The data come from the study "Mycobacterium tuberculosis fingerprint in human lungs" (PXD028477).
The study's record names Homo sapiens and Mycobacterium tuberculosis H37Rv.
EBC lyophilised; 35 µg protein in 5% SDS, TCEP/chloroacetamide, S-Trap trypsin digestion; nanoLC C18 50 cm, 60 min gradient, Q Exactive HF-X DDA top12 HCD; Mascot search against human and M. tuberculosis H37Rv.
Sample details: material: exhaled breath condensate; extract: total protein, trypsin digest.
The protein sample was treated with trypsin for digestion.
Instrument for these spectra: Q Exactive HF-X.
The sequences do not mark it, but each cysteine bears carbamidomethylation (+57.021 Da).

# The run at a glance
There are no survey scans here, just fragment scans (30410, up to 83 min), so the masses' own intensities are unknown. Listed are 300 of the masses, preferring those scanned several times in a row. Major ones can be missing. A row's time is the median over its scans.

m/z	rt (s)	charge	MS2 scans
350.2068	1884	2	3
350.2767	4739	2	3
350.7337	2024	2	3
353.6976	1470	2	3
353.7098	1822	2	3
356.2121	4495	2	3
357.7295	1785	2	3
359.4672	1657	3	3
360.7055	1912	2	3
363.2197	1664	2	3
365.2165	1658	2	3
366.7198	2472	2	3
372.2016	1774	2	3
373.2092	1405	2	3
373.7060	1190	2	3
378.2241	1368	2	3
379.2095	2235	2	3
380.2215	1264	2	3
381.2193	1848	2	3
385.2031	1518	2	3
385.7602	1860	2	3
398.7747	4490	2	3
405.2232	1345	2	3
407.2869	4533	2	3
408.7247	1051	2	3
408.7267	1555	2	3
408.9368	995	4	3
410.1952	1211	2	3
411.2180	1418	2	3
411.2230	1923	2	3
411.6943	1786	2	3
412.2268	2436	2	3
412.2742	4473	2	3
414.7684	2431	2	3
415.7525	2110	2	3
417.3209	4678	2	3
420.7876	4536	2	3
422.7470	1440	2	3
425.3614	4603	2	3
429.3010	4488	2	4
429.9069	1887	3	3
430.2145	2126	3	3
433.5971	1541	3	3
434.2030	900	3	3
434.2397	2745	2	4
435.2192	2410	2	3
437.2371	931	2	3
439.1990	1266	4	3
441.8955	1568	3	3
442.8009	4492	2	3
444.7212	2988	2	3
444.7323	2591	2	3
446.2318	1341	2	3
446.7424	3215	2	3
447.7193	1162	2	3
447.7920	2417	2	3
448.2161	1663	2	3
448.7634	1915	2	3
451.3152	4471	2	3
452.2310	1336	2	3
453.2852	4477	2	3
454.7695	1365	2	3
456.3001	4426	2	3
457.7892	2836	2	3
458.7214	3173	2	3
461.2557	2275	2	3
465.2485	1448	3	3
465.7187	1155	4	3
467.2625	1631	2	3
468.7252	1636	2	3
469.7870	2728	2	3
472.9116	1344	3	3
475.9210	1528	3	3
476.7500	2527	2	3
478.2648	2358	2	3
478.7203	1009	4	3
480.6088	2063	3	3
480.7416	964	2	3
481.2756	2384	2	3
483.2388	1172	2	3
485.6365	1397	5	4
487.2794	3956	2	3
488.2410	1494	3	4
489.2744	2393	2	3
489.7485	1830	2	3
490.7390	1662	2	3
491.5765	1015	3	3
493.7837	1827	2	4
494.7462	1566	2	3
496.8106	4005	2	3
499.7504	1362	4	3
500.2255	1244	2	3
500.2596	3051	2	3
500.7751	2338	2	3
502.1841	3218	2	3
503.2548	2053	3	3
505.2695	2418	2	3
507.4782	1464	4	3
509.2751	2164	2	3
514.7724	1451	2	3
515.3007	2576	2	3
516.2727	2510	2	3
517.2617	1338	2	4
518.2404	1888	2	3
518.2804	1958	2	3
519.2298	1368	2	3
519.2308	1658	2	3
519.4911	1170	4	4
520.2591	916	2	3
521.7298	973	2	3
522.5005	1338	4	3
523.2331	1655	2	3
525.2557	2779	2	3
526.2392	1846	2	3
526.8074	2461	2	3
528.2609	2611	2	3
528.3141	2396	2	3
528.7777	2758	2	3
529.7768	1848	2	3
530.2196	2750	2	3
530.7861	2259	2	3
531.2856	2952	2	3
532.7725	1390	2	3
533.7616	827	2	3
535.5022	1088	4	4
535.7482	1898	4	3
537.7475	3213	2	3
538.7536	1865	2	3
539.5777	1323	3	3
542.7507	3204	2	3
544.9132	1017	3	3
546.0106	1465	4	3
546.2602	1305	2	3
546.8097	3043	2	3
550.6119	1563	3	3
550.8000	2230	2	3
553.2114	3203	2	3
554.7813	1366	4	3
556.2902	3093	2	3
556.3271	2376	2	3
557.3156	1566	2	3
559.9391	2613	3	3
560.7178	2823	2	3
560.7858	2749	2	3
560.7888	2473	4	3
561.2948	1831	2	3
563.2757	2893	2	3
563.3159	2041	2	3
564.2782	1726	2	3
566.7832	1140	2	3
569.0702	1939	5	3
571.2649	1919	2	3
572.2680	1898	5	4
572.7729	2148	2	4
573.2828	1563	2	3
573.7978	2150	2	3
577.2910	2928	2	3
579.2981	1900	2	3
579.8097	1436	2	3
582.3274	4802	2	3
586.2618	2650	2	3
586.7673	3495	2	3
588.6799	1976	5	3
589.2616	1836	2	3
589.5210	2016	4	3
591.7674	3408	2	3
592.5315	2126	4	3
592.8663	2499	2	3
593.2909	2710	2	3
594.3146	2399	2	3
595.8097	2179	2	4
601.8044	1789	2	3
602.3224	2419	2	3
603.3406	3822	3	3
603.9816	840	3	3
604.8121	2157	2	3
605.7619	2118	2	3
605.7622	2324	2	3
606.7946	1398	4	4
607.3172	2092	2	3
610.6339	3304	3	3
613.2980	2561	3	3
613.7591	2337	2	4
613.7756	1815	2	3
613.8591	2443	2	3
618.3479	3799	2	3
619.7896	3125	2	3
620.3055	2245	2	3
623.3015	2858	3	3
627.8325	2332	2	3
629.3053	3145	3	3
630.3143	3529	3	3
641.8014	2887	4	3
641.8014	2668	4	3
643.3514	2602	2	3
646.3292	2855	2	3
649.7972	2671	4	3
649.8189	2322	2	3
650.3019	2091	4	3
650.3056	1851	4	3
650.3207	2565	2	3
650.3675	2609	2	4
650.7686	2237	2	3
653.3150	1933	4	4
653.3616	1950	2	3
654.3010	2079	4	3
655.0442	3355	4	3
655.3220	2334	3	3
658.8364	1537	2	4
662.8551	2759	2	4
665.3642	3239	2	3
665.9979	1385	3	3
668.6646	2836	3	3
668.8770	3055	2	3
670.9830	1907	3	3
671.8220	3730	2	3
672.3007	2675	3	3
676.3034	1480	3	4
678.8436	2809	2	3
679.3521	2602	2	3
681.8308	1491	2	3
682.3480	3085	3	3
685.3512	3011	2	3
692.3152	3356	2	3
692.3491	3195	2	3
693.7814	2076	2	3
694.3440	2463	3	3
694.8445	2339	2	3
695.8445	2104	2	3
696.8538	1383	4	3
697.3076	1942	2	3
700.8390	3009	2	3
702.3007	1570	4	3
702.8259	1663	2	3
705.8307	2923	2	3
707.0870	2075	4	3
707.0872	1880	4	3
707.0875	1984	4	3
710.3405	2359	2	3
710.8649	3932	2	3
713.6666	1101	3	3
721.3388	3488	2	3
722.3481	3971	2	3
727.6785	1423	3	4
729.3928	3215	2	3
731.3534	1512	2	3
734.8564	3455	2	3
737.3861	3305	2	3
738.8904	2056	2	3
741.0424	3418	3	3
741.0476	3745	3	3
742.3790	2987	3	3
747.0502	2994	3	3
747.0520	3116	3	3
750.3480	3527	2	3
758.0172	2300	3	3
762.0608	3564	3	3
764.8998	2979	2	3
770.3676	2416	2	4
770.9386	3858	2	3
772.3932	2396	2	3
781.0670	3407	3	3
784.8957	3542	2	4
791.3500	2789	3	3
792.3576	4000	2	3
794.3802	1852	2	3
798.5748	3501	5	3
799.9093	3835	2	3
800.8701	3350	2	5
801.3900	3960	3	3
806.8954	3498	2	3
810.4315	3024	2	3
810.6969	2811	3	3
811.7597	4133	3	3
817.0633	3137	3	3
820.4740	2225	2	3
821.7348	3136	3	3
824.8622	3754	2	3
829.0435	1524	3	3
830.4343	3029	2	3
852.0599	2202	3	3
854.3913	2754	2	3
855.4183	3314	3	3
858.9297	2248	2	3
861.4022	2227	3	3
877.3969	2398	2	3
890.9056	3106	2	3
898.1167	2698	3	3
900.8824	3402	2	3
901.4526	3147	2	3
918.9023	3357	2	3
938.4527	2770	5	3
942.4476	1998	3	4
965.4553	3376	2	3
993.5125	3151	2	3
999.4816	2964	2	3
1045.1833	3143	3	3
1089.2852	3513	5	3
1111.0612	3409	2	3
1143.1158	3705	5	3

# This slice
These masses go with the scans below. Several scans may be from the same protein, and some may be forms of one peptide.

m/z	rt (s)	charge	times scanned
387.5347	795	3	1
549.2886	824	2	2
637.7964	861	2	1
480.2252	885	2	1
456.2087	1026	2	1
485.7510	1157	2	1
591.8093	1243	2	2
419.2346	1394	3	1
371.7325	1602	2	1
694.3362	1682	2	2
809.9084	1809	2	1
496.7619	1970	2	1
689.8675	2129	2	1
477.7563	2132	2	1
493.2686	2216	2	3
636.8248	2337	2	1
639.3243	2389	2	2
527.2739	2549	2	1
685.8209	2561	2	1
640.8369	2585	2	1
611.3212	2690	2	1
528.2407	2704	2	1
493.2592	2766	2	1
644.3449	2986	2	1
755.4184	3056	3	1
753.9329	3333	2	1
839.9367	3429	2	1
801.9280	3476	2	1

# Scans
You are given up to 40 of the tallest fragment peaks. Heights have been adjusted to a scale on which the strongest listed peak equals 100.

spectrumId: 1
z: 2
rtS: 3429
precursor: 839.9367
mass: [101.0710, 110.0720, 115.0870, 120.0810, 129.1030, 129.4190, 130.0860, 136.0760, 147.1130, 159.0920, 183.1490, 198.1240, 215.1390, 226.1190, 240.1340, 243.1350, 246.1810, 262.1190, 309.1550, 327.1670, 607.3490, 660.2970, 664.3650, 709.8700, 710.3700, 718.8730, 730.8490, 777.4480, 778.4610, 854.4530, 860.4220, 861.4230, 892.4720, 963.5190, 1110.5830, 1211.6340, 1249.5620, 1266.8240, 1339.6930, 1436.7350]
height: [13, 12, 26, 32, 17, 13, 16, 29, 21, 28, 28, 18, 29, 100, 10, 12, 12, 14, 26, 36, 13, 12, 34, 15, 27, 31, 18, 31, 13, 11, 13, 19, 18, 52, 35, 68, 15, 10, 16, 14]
Best hit: ELPQTFADLGPTYVK, very strong
Fragment ions:
ion	m/z
y1	147.1130
y2	246.1810
y5	607.3490
y6	664.3650
y7	777.4480
y8	892.4720
y9	963.5190
y10	1110.5830
y11	1211.6340
y12	1339.6930
y13	1436.7350
y13(2+)	718.8730
b2	243.1350
y1-H2O	129.1030
y1-NH3	130.0860
y13-H2O(2+)	709.8700
y13-NH3(2+)	710.3700
a2	215.1390
internal PQ-CO	198.1240
internal PQ	226.1190
internal PQT-H2O	309.1550
internal PQT	327.1670
internal PQTFAD	660.2970
imm. Q	101.0710
imm. F	120.0810
imm. Y	136.0760

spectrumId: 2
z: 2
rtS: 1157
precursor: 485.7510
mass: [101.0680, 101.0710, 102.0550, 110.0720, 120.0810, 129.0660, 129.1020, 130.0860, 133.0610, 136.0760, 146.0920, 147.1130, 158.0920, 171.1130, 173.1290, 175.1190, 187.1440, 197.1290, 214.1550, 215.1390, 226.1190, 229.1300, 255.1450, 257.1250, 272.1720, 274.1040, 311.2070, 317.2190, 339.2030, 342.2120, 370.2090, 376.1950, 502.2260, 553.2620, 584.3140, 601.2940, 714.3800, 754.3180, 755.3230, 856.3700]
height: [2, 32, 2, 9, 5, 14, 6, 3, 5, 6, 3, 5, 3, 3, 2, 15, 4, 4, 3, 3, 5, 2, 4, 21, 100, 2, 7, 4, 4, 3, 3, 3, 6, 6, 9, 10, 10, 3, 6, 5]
Best hit: GAQLVDDPR, very strong
Fragment ions:
ion	m/z
y1	175.1190
y2	272.1720
y4	502.2260
y5	601.2940
y6	714.3800
b2	129.0660
b3	257.1250
b4	370.2090
y1-NH3	158.0920
y2-NH3	255.1450
a2	101.0710
a3	229.1300
a4	342.2120

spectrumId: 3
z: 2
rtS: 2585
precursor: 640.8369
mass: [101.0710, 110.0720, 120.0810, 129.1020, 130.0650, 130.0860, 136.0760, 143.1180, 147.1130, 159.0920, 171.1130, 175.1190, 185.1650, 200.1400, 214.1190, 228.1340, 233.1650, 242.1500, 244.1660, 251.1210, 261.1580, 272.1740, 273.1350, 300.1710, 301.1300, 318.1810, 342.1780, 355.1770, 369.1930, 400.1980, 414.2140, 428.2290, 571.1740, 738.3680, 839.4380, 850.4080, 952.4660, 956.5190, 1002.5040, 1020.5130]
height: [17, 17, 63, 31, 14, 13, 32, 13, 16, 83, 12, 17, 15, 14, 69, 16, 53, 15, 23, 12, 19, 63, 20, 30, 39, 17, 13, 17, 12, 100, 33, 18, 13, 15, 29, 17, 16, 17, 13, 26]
Best hit: FLGINNM[Oxidation]LTNK, very strong
Fragment ions:
ion	m/z
y1	147.1130
y7	850.4080
b2	261.1580
b3	318.1810
b9	1020.5130
y1-H2O	129.1020
y1-NH3	130.0860
y9-CH4SO	956.5190
b3-H2O	300.1710
b9-H2O	1002.5040
a2	233.1650
internal INN	342.1780
imm. F	120.0810

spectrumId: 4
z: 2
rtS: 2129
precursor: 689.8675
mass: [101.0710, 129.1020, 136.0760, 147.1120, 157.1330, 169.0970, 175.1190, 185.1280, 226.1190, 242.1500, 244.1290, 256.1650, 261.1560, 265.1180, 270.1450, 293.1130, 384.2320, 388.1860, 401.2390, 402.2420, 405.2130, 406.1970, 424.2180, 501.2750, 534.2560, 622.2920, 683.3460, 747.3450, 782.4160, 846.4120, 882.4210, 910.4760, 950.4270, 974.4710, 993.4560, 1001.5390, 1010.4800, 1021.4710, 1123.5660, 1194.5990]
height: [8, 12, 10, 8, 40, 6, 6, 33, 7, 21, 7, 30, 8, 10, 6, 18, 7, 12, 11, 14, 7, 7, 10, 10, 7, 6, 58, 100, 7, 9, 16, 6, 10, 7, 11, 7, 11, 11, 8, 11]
Best hit: AIALQSEEIYNK, very strong
Fragment ions:
ion	m/z
y1	147.1120
y2	261.1560
y3	424.2180
y7	882.4210
y8	1010.4800
y9	1123.5660
y10	1194.5990
b2	185.1280
b3	256.1650
y1-H2O	129.1020
y2-NH3	244.1290
y8-NH3	993.4560
a2	157.1330
internal EIY-H2O	388.1860
internal EIY	406.1970
imm. Q	101.0710
imm. Y	136.0760

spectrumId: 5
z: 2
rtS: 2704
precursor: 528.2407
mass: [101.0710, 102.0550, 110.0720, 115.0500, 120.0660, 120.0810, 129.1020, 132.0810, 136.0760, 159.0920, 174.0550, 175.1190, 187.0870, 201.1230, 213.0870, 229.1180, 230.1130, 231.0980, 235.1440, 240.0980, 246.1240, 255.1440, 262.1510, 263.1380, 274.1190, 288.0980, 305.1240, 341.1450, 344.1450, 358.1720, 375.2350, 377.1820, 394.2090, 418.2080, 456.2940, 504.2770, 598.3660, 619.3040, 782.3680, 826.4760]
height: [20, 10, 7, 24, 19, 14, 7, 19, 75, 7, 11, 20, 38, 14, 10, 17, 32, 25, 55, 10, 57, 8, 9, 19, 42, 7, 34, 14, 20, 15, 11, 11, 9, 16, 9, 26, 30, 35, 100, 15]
Best hit: SWYDELSR, strong
Fragment ions:
ion	m/z
y1	175.1190
y2	262.1510
y3	375.2350
y4	504.2770
y5	619.3040
y6	782.3680
b2	274.1190
a2	246.1240
internal LS	201.1230
imm. E	102.0550
imm. Y	136.0760
imm. W	159.0920
Apparently also in the isolation window: LDDLAAALPR/2 at m/z 527.80, with b2 229.1180, b3 344.1450, y4 456.2940, y6 598.3660, y8 826.4760

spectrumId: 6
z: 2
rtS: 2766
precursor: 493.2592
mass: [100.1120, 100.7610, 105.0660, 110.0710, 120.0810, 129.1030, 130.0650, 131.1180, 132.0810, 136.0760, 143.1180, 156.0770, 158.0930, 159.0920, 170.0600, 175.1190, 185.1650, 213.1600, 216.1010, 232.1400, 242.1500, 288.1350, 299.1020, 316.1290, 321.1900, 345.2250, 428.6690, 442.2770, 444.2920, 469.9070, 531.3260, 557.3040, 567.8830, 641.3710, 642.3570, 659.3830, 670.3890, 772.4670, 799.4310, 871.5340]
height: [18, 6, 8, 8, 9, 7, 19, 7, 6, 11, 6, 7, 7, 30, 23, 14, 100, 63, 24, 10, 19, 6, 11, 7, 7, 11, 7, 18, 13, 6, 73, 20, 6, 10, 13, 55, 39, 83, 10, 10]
Best hit: WELDGRPL, strong
Fragment ions:
ion	m/z
y4	442.2770
y5	557.3040
y6	670.3890
y7	799.4310
b2	316.1290
a2	288.1350
imm. W	159.0920

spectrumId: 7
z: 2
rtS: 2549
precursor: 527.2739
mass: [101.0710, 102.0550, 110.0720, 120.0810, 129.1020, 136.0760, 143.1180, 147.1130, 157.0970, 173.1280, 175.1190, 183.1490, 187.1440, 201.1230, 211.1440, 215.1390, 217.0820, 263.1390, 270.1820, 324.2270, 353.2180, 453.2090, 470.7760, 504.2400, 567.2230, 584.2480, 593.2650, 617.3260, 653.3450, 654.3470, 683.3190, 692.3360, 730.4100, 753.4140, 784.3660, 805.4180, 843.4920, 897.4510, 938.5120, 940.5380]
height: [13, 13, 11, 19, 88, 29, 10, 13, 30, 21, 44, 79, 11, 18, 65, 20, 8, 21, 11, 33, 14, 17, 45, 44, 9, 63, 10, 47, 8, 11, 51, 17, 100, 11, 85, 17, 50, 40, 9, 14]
Best hit: GVLTVMYDR, very strong
Fragment ions:
ion	m/z
y1	175.1190
y3	453.2090
y4	584.2480
y5	683.3190
y6	784.3660
y7	897.4510
b2	157.0970
b3	270.1820
y4-NH3	567.2230
b4-H2O	353.2180
a2	129.1020
imm. Y	136.0760
Apparently also in the isolation window: IPILIGGGGEK/2 at m/z 527.32, with y1 147.1130, b2 211.1440, b3 324.2270, y6 504.2400, y7 617.3260, y8 730.4100, y9 843.4920

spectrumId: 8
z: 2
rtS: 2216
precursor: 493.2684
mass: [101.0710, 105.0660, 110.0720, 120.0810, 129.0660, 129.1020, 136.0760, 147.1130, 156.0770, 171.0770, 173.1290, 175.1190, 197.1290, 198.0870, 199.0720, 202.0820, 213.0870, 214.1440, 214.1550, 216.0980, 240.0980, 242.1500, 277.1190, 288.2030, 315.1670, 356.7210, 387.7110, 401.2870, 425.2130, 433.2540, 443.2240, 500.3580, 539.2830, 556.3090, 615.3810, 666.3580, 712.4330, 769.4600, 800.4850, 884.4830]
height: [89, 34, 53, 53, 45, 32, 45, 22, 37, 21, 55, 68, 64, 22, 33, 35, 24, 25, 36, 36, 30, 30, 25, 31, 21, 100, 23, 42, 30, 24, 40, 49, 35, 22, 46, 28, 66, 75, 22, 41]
Best hit: TDGPDVLLR, very strong
Fragment ions:
ion	m/z
y1	175.1190
y2	288.2030
y3	401.2870
y4	500.3580
y5	615.3810
y6	712.4330
y6(2+)	356.7210
y7	769.4600
y8	884.4830
b2-H2O	199.0720

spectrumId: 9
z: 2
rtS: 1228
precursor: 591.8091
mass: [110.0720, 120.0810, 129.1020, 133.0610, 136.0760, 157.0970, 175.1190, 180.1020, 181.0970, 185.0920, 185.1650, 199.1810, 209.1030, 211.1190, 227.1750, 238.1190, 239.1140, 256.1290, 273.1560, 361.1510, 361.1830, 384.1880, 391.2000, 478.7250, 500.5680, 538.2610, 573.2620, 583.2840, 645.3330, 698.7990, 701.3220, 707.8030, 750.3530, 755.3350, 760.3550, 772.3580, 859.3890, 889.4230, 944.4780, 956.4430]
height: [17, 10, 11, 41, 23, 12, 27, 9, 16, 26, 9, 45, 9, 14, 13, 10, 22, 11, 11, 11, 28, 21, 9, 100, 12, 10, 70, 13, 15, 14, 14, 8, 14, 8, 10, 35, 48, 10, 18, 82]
Best hit: ILPSAQPDGER, very strong
Fragment ions:
ion	m/z
y1	175.1190
y3	361.1830
y5	573.2620
y6	701.3220
y7	772.3580
y8	859.3890
y9	956.4430
y9(2+)	478.7250
b2	227.1750
y7-NH3	755.3350
a2	199.1810
internal PS-CO	157.0970
internal PS	185.0920
internal PSA-H2O	238.1190
internal PSA	256.1290
internal PSAQ	384.1880

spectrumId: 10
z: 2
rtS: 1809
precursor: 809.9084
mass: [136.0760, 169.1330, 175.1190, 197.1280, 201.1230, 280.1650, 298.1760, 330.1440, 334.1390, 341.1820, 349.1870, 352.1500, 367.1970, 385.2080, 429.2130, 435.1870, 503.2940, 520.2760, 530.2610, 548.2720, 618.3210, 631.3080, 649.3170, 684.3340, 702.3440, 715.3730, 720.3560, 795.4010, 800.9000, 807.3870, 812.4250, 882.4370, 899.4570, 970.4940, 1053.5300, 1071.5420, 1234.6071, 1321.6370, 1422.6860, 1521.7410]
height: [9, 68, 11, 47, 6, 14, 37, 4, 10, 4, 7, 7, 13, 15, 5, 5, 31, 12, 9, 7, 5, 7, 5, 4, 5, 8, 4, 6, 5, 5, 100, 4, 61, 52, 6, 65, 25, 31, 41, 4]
Best hit: PVTSYTASPPDNTIR, very strong
Fragment ions:
ion	m/z
y1	175.1190
y4	503.2940
y5	618.3210
y6	715.3730
y7	812.4250
y8	899.4570
y9	970.4940
y10	1071.5420
y11	1234.6071
y12	1321.6370
y13	1422.6860
y14	1521.7410
b2	197.1280
b3	298.1760
b4	385.2080
b5	548.2720
b6	649.3170
b7	720.3560
b8	807.3870
y7-NH3	795.4010
y8-NH3	882.4370
y10-H2O	1053.5300
b3-H2O	280.1650
b4-H2O	367.1970
b5-H2O	530.2610
b6-H2O	631.3080
b7-H2O	702.3440
a2	169.1330
a5	520.2760
p-H2O(2+)	800.9000
internal VT	201.1230
internal TSY-H2O	334.1390
internal TSY	352.1500
imm. Y	136.0760

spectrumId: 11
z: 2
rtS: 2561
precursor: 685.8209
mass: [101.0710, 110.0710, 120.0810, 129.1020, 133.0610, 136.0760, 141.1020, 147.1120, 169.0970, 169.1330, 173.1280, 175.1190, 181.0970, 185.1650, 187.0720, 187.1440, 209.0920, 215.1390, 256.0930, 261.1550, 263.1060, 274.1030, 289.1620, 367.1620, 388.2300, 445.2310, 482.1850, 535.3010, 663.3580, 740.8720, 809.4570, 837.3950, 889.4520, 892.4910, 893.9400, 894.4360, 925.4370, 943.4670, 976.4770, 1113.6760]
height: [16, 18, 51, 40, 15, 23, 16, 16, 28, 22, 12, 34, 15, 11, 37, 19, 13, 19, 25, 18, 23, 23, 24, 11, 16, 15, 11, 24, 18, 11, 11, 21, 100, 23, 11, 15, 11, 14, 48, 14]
Best hit: [Gln->pyro-Glu]-QPGESPEQFVNR, very strong
Fragment ions:
ion	m/z
y1	175.1190
y2	289.1620
y3	388.2300
y4	535.3010
y5	663.3580
y7	889.4520
y7(2+)	445.2310
y8	976.4770
b2	209.0920
b5	482.1850
a2	181.0970
internal GE	187.0720
internal GES-H2O	256.0930
internal GES	274.1030
imm. Q	101.0710
imm. F	120.0810

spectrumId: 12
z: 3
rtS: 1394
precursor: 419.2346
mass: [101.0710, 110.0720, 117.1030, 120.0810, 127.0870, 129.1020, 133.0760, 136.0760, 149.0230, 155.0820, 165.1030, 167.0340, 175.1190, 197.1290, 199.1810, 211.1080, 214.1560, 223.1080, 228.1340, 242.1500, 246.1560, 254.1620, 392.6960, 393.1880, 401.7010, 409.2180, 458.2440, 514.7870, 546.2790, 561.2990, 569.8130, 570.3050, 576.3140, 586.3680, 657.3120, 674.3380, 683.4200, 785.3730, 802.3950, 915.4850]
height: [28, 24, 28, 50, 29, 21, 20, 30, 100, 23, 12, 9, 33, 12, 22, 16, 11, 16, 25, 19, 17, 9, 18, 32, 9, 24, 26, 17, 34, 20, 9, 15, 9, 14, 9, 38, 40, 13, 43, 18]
Best hit: VQLLQQHYAR, very strong
Fragment ions:
ion	m/z
y1	175.1190
y2	246.1560
y3	409.2180
y4	546.2790
y5	674.3380
y6	802.3950
y6(2+)	401.7010
y7	915.4850
y7(2+)	458.2440
y8(2+)	514.7870
b2	228.1340
y5-NH3	657.3120
y6-NH3	785.3730
y6-NH3(2+)	393.1880
y9-NH3(2+)	570.3050
b2-NH3	211.1080
internal QL-CO	214.1560
internal QL	242.1500
imm. Q	101.0710
imm. H	110.0720
imm. Y	136.0760

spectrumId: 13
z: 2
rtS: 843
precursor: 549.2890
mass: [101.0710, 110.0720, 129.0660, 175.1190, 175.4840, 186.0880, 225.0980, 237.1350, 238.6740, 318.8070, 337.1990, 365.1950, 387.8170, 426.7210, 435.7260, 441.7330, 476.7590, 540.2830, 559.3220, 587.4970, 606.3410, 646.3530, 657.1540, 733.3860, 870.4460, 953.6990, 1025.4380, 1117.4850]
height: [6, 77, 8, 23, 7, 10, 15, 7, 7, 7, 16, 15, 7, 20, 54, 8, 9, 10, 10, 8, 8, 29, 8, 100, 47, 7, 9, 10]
Best hit: GAVHSSAIAER, very strong
Fragment ions:
ion	m/z
y1	175.1190
y5	559.3220
y6	646.3530
y7	733.3860
y8	870.4460
y8(2+)	435.7260
b2	129.0660
b4	365.1950
y8-H2O(2+)	426.7210
a2	101.0710
a4	337.1990
p-H2O(2+)	540.2830
internal HS	225.0980
internal VH	237.1350
imm. H	110.0720

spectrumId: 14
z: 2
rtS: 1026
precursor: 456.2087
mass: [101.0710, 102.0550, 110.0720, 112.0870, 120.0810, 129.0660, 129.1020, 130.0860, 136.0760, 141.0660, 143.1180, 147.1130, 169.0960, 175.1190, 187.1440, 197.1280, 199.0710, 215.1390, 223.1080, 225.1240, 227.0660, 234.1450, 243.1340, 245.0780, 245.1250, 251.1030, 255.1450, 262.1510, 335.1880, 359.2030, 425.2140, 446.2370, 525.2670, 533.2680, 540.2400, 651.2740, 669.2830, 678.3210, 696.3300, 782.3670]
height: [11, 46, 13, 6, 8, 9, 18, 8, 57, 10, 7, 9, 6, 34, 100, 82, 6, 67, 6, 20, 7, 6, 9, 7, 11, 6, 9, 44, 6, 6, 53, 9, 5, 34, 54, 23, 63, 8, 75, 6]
Best hit: ELEDYSR, very strong
Fragment ions:
ion	m/z
y1	175.1190
y2	262.1510
y3	425.2140
y4	540.2400
y5	669.2830
y6	782.3670
b2	243.1340
y2-NH3	245.1250
y5-H2O	651.2740
b2-H2O	225.1240
a1	102.0550
a2	215.1390
internal YS-CO	223.1080
internal ED-H2O	227.0660
internal ED	245.0780
internal YS	251.1030
imm. R-NH3	112.0870
imm. Y	136.0760
Apparently also in the isolation window: TLYSSSPR/2 at m/z 455.73, with y3 359.2030, y4 446.2370, y5 533.2680, y6 696.3300

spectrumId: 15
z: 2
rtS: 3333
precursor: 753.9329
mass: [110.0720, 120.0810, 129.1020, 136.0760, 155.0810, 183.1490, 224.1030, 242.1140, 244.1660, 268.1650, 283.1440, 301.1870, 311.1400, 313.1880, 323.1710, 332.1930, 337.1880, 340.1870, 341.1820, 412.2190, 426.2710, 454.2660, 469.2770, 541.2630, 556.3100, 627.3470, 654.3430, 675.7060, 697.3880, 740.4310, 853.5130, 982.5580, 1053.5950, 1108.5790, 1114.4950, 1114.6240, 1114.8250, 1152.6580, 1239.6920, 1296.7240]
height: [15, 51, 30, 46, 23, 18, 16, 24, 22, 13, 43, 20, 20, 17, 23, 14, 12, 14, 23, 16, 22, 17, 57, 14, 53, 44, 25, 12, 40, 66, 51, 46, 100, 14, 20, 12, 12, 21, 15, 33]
Best hit: LPGSVAEILASPAGPK, very strong
Fragment ions:
ion	m/z
y2	244.1660
y3	301.1870
y5	469.2770
y6	556.3100
y7	627.3470
y8	740.4310
y9	853.5130
y10	982.5580
y11	1053.5950
y12	1152.6580
y13	1239.6920
y14	1296.7240
y15(2+)	697.3880
b3	268.1650
b5	454.2660
b7	654.3430
y1-H2O	129.1020
b4-H2O	337.1880
a2	183.1490
a5	426.2710
internal PG	155.0810
internal PGS-H2O	224.1030
internal PGS	242.1140
internal PAGP	323.1710
internal PGSV	341.1820
internal PGSVA	412.2190
internal PGSVAE	541.2630

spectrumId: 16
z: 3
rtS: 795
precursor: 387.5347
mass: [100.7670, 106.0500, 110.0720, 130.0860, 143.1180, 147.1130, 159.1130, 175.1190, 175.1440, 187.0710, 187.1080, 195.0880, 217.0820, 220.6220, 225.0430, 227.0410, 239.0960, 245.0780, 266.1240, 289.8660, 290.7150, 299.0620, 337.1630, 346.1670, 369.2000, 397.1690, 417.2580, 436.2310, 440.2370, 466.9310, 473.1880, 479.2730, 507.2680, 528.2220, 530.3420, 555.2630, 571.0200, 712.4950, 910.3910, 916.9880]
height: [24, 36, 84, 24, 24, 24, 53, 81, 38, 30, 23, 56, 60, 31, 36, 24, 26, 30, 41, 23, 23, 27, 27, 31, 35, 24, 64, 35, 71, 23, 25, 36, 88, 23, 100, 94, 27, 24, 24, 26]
Best hit: GHAAVAVDAGHR, very strong
Fragment ions:
ion	m/z
y1	175.1190
y3	369.2000
y4	440.2370
y4(2+)	220.6220
y5	555.2630
b2	195.0880
b3	266.1240
b4	337.1630
b5	436.2310
b6	507.2680
a6	479.2730
internal DA	187.0710
imm. H	110.0720

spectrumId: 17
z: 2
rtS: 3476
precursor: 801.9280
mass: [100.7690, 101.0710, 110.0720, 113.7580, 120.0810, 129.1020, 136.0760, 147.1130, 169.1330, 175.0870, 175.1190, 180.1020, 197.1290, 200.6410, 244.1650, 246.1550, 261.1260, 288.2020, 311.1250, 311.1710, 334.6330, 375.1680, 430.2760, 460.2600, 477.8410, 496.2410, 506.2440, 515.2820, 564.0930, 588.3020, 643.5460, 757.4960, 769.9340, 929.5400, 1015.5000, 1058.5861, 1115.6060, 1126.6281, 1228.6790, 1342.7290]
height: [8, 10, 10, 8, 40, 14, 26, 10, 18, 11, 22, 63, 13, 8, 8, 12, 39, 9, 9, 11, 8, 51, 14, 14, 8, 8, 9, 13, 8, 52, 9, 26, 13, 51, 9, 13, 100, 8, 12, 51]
Best hit: LM[Oxidation]NLGEGDTLLAIAR, very strong
Fragment ions:
ion	m/z
y1	175.1190
y2	246.1550
y4	430.2760
y7	757.4960
y9	929.5400
y10	1058.5861
y11	1115.6060
y12	1228.6790
y13	1342.7290
b2	261.1260
b3	375.1680
b2-CH4SO	197.1290
b3-CH4SO	311.1710
p-CH4SO(2+)	769.9340

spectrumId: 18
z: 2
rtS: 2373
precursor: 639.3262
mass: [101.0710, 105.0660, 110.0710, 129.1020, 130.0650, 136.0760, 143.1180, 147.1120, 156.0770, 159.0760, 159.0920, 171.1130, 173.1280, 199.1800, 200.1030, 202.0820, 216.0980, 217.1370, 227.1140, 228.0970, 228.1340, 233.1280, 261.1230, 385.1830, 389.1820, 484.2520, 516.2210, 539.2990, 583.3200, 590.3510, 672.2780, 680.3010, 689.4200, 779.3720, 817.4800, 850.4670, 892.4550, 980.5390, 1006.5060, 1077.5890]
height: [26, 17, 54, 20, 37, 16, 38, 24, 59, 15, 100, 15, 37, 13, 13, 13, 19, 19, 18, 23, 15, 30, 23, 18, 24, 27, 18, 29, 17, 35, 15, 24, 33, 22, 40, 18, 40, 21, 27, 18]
Best hit: TGAGVLVTMTDGR, strong
Fragment ions:
ion	m/z
y6	680.3010
y7	779.3720
y8	892.4550
b2	159.0760

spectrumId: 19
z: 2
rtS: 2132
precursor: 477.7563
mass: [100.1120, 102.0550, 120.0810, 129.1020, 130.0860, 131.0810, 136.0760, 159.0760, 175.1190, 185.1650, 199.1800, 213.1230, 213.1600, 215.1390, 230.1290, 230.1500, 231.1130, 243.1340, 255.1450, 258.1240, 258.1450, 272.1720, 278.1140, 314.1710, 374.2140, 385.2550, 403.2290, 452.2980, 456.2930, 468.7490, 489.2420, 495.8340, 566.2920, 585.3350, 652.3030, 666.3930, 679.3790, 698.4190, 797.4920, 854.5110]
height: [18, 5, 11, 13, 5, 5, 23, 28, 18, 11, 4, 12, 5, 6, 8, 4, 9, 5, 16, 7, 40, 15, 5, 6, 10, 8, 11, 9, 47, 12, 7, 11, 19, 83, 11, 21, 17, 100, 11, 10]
Best hit: QFLYVER, very strong
Fragment ions:
ion	m/z
y1	175.1190
y3	403.2290
y4	566.2920
y5	679.3790
b2-H2O	258.1240
p-H2O(2+)	468.7490
imm. E	102.0550
imm. F	120.0810
imm. Y	136.0760
Apparently also in the isolation window: TGVIEALPR/2 at m/z 478.28, with b2 159.0760, b3 258.1450, y2 272.1720, y3 385.2550, y4 456.2930, y5 585.3350, y6 698.4190, y7 797.4920, y8 854.5110

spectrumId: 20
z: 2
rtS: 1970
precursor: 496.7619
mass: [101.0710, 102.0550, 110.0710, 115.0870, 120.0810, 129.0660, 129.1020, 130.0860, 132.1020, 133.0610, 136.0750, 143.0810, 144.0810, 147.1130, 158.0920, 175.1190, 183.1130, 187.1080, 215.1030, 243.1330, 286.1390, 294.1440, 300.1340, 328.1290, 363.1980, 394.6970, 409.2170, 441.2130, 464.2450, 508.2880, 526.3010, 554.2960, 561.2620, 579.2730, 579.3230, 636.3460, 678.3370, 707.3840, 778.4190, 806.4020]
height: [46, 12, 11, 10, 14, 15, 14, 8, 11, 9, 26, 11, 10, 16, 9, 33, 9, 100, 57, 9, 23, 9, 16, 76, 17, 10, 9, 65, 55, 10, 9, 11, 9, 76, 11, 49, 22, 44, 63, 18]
Best hit: DVAAGAVSFR, very strong
Fragment ions:
ion	m/z
y1	175.1190
y3	409.2170
y4	508.2880
y5	579.3230
y6	636.3460
y7	707.3840
y8	778.4190
b2	215.1030
b3	286.1390
y1-NH3	158.0920
a2	187.1080
internal AG-CO	101.0710
internal AA-CO	115.0870
internal AG	129.0660
internal AA	143.0810
imm. F	120.0810

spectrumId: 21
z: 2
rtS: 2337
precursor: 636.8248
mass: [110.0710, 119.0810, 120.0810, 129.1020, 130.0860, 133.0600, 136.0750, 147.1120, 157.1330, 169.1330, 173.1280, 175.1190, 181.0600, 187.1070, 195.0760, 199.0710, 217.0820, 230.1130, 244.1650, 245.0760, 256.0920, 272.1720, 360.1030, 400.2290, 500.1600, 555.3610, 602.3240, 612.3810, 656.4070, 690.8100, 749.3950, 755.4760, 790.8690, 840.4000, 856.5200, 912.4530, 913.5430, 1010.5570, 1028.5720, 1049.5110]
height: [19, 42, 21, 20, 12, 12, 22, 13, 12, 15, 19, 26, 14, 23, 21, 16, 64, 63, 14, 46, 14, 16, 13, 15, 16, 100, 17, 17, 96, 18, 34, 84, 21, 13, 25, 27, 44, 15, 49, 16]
Best hit: DEDGTVTPGILR, very strong
Fragment ions:
ion	m/z
y1	175.1190
y5	555.3610
y6	656.4070
y7	755.4760
y8	856.5200
y9	913.5430
y10	1028.5720
b2	245.0760
b3	360.1030
y10-H2O	1010.5570
b5-H2O	500.1600
a2	217.0820
Apparently also in the isolation window: TQVSIDTDHYFTTPGAR/3 at m/z 636.97, with b2 230.1130, y4 400.2290, y6 602.3240, y7 749.3950, y8 912.4530, y9 1049.5110

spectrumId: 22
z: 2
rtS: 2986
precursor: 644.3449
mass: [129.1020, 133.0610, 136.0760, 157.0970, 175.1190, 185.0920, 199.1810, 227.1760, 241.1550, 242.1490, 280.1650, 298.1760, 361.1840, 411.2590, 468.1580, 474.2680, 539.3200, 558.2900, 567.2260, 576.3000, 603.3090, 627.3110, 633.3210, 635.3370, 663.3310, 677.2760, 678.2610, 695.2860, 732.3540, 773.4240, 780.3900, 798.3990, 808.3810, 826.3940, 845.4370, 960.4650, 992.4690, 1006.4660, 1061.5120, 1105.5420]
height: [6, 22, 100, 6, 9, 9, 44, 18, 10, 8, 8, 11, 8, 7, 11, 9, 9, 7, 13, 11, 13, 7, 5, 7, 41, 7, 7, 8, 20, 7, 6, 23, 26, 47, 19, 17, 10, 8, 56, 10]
Best hit: LLTDLEEIGER, very strong
Fragment ions:
ion	m/z
y1	175.1190
y3	361.1840
y4	474.2680
y5	603.3090
y6	732.3540
y7	845.4370
y8	960.4650
y9	1061.5120
b2	227.1760
a2	199.1810
p-H2O(2+)	635.3370

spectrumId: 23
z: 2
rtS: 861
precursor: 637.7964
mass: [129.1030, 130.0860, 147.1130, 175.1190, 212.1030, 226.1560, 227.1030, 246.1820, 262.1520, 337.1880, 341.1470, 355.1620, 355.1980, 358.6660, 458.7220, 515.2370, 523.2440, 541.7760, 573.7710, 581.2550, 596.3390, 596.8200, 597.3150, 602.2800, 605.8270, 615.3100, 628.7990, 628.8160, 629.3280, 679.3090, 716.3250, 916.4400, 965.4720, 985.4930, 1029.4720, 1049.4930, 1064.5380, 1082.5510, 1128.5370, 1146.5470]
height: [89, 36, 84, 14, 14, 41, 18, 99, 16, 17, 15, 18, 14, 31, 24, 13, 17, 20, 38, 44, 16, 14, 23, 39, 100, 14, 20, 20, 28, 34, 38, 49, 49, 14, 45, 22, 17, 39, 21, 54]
Best hit: no reliable match
A peptide near this m/z would explain some peaks: KPEQLGM[Oxidation]NDVK/2 at m/z 637.82, with y1 147.1130, b2 226.1560, y2 246.1820, b3 355.1980, b5 596.3390, y6 679.3090, b9 1029.4720, y9 1049.4930, b10 1128.5370, y10 1146.5470

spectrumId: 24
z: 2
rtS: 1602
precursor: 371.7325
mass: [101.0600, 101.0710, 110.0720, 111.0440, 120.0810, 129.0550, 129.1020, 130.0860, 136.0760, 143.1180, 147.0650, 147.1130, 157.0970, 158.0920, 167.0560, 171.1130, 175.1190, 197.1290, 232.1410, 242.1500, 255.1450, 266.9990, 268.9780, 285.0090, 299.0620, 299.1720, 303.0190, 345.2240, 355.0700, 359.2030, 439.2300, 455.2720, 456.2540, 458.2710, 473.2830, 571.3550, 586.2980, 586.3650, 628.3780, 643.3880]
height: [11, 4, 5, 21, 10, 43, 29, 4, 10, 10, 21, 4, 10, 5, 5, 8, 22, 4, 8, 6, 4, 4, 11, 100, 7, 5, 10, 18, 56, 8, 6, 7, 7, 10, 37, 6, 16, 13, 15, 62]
Best hit: VGIQLGR, very strong
Fragment ions:
ion	m/z
y1	175.1190
y2	232.1410
y3	345.2240
y4	473.2830
y5	586.3650
y6	643.3880
b2	157.0970
y1-NH3	158.0920
y4-H2O	455.2720
y4-NH3	456.2540
a2	129.1020
internal GIQ	299.1720
imm. Q	101.0710

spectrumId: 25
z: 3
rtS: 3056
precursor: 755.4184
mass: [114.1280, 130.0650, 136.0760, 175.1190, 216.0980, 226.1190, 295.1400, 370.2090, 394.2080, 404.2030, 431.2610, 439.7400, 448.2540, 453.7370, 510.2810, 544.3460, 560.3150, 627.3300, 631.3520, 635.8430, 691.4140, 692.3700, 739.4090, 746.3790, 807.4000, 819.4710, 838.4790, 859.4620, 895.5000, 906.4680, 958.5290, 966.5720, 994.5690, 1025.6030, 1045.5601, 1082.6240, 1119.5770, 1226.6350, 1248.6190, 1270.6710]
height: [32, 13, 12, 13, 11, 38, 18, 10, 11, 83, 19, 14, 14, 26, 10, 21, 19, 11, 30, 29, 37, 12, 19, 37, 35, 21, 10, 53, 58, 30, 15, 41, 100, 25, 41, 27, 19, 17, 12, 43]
Best hit: TRPEIAAVGVPQSVIDAGSVAAR, very strong
Fragment ions:
ion	m/z
y1	175.1190
y6	560.3150
y7	631.3520
y8	746.3790
y9	859.4620
y10	958.5290
y11	1045.5601
y13	1270.6710
y13(2+)	635.8430
b7	739.4090
b7(2+)	370.2090
b8	838.4790
b9	895.5000
b9(2+)	448.2540
b10	994.5690
y13-NH3(2+)	627.3300
b9-NH3(2+)	439.7400
a10	966.5720
internal QS	216.0980
internal PQ	226.1190

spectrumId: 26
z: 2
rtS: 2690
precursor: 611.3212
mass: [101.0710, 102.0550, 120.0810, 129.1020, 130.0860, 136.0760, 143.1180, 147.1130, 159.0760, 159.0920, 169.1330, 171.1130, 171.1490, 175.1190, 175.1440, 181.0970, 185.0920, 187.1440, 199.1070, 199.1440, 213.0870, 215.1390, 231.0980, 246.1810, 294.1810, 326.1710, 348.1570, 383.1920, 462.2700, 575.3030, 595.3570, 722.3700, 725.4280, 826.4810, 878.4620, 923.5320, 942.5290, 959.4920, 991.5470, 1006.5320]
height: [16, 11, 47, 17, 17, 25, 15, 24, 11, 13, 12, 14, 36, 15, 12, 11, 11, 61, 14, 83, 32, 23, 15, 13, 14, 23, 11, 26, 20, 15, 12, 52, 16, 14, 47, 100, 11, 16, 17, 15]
Best hit: ETIGVFEAEVK, very strong
Fragment ions:
ion	m/z
y1	147.1130
y2	246.1810
y5	575.3030
y6	722.3700
y8	878.4620
y9	991.5470
b2	231.0980
y1-H2O	129.1020
y1-NH3	130.0860
b2-H2O	213.0870
b3-H2O	326.1710
b4-H2O	383.1920
a1	102.0550
internal FEA	348.1570
imm. F	120.0810

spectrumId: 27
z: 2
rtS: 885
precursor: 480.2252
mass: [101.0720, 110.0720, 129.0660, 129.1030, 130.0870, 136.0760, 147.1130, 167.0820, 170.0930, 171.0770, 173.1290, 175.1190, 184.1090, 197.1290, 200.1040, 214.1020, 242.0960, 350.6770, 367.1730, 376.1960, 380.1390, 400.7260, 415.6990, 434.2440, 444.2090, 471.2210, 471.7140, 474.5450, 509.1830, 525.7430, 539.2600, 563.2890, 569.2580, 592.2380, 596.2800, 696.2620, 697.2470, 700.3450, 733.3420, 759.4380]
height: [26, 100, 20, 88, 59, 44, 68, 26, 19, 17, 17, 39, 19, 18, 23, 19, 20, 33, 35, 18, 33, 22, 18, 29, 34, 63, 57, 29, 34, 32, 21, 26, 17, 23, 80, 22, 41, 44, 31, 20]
Best hit: QMHEMGVK, very strong
Fragment ions:
ion	m/z
y1	147.1130
y4	434.2440
y5	563.2890
y6	700.3450
y6(2+)	350.6770
y1-H2O	129.1030
y1-NH3	130.0870
b2-H2O	242.0960
b3-NH3	380.1390
b4-NH3	509.1830
b6-H2O	696.2620
b6-NH3	697.2470
a1	101.0720
p-H2O(2+)	471.2210
p-NH3(2+)	471.7140
imm. H	110.0720
Apparently also in the isolation window: QSSSYGPHGYGSGR/3 at m/z 480.55, with y1 175.1190, y4 376.1960, y5 539.2600, y6 596.2800, y7 733.3420

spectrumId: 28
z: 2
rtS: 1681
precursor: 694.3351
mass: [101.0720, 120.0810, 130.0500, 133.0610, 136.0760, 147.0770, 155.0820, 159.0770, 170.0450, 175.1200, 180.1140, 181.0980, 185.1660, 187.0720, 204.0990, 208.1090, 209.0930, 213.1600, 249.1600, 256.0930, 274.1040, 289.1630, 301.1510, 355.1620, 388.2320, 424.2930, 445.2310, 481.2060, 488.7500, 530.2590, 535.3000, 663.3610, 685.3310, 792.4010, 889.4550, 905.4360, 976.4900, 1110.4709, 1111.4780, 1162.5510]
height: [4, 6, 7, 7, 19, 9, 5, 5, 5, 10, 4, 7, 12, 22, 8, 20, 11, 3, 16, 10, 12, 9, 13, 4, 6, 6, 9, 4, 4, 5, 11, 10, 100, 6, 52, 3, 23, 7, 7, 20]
Compared with scan 11, the neutral mass is about 17.03 Da heavier. Shared peaks include scan 11's y1, y2, y3, y4, y5, y7, y7(2+) and y8.
Best hit: QPGESPEQFVNR, very strong
Fragment ions:
ion	m/z
y1	175.1200
y2	289.1630
y3	388.2320
y4	535.3000
y5	663.3610
y6	792.4010
y7	889.4550
y7(2+)	445.2310
y8	976.4900
y8(2+)	488.7500
y10	1162.5510
b2-H2O	208.1090
b2-NH3	209.0930
b5-H2O	481.2060
a1	101.0720
p-H2O(2+)	685.3310
internal PG	155.0820
internal GE-CO	159.0770
internal GE	187.0720
internal GES-H2O	256.0930
internal GES	274.1040
internal PEQ	355.1620
imm. F	120.0810

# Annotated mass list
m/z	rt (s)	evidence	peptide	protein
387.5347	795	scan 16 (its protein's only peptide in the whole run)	GHAAVAVDAGHR	Rv2300c (rests on one peptide)
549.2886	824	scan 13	GAVHSSAIAER	Conserved protein (O06315)
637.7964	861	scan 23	no label	-
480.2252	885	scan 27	QMHEMGVK	umaA
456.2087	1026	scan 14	ELEDYSR	thrS
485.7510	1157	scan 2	GAQLVDDPR	pcd
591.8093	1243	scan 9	ILPSAQPDGER	lpdA
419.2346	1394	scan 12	VQLLQQHYAR	umaA (or a close relative)
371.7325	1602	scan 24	VGIQLGR	lpdA
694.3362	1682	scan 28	QPGESPEQFVNR	Possible transcriptional regulatory protein (Probably TetR-family) (P95100)
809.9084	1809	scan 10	PVTSYTASPPDNTIR	cysA1
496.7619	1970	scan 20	DVAAGAVSFR	thrS
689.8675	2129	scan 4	AIALQSEEIYNK	umaA
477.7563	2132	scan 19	QFLYVER	Rv0647c
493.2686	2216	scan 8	TDGPDVLLR	Rv3292
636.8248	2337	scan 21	DEDGTVTPGILR	Rv3292
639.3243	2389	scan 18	TGAGVLVTMTDGR	lpdA
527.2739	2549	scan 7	GVLTVMYDR	gyrA
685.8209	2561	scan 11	[Gln->pyro-Glu]-QPGESPEQFVNR	Possible transcriptional regulatory protein (Probably TetR-family) (P95100)
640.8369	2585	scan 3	FLGINNM[Oxidation]LTNK	plsC
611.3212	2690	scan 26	ETIGVFEAEVK	Possible transcriptional regulatory protein (Probably TetR-family) (P95100)
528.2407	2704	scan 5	SWYDELSR	Rv3292
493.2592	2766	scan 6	WELDGRPL	cysA1
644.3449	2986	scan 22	LLTDLEEIGER	plsC
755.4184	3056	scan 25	TRPEIAAVGVPQSVIDAGSVAAR	lpdA
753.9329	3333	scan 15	LPGSVAEILASPAGPK	plsC
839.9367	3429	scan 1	ELPQTFADLGPTYVK	Rv0647c
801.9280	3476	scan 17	LM[Oxidation]NLGEGDTLLAIAR	gyrA

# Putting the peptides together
- Scans 1 and 19: 2 peptides of Uncharacterized protein Rv0647c (Rv0647c, P9WQI1). These scans cover residues 95-109 and 444-450 of its 488 residues.
- Scans 3, 15 and 22: 3 peptides of Phospholipid/glycerol acyltransferase domain-containing protein (plsC, I6YDI9). These scans cover residues 22-37, 104-114 and 159-169 of its 580 residues.
- Scans 4, 12 and 27: 3 peptides of S-adenosylmethionine-dependent methyltransferase UmaA (umaA, Q6MX39). These scans cover residues 175-182, 224-233 and 249-260 of its 286 residues. 1 of the peptides could also come from a close relative.
- Scans 5, 8 and 21: 3 peptides of 2-oxoadipate dioxygenase/decarboxylase (Rv3292, P9WL01). These scans cover residues 200-207, 257-265 and 280-291 of its 415 residues.
- Scans 6 and 10: 2 peptides of Putative thiosulfate sulfurtransferase (cysA1, P9WHF9). These scans cover residues 116-123 and 131-145 of its 277 residues.
- Scans 7 and 17: 2 peptides of DNA gyrase subunit A (gyrA, P9WG47). These scans cover residues 749-757 and 803-817 of its 838 residues.
- Scans 9, 18, 24 and 25: 4 peptides of NAD(P)H dehydrogenase (quinone) (lpdA, P9WHH7). These scans cover residues 158-168, 252-264, 289-295 and 358-380 of its 493 residues.
- Scans 11, 26 and 28: 2 peptides of Possible transcriptional regulatory protein (Probably TetR-family) (Rv3058c, P95100). These scans cover residues 91-102 and 145-155 of its 216 residues.
- Scans 14 and 20: 2 peptides of Threonine--tRNA ligase (thrS, P9WFT5). These scans cover residues 303-309 and 641-650 of its 692 residues.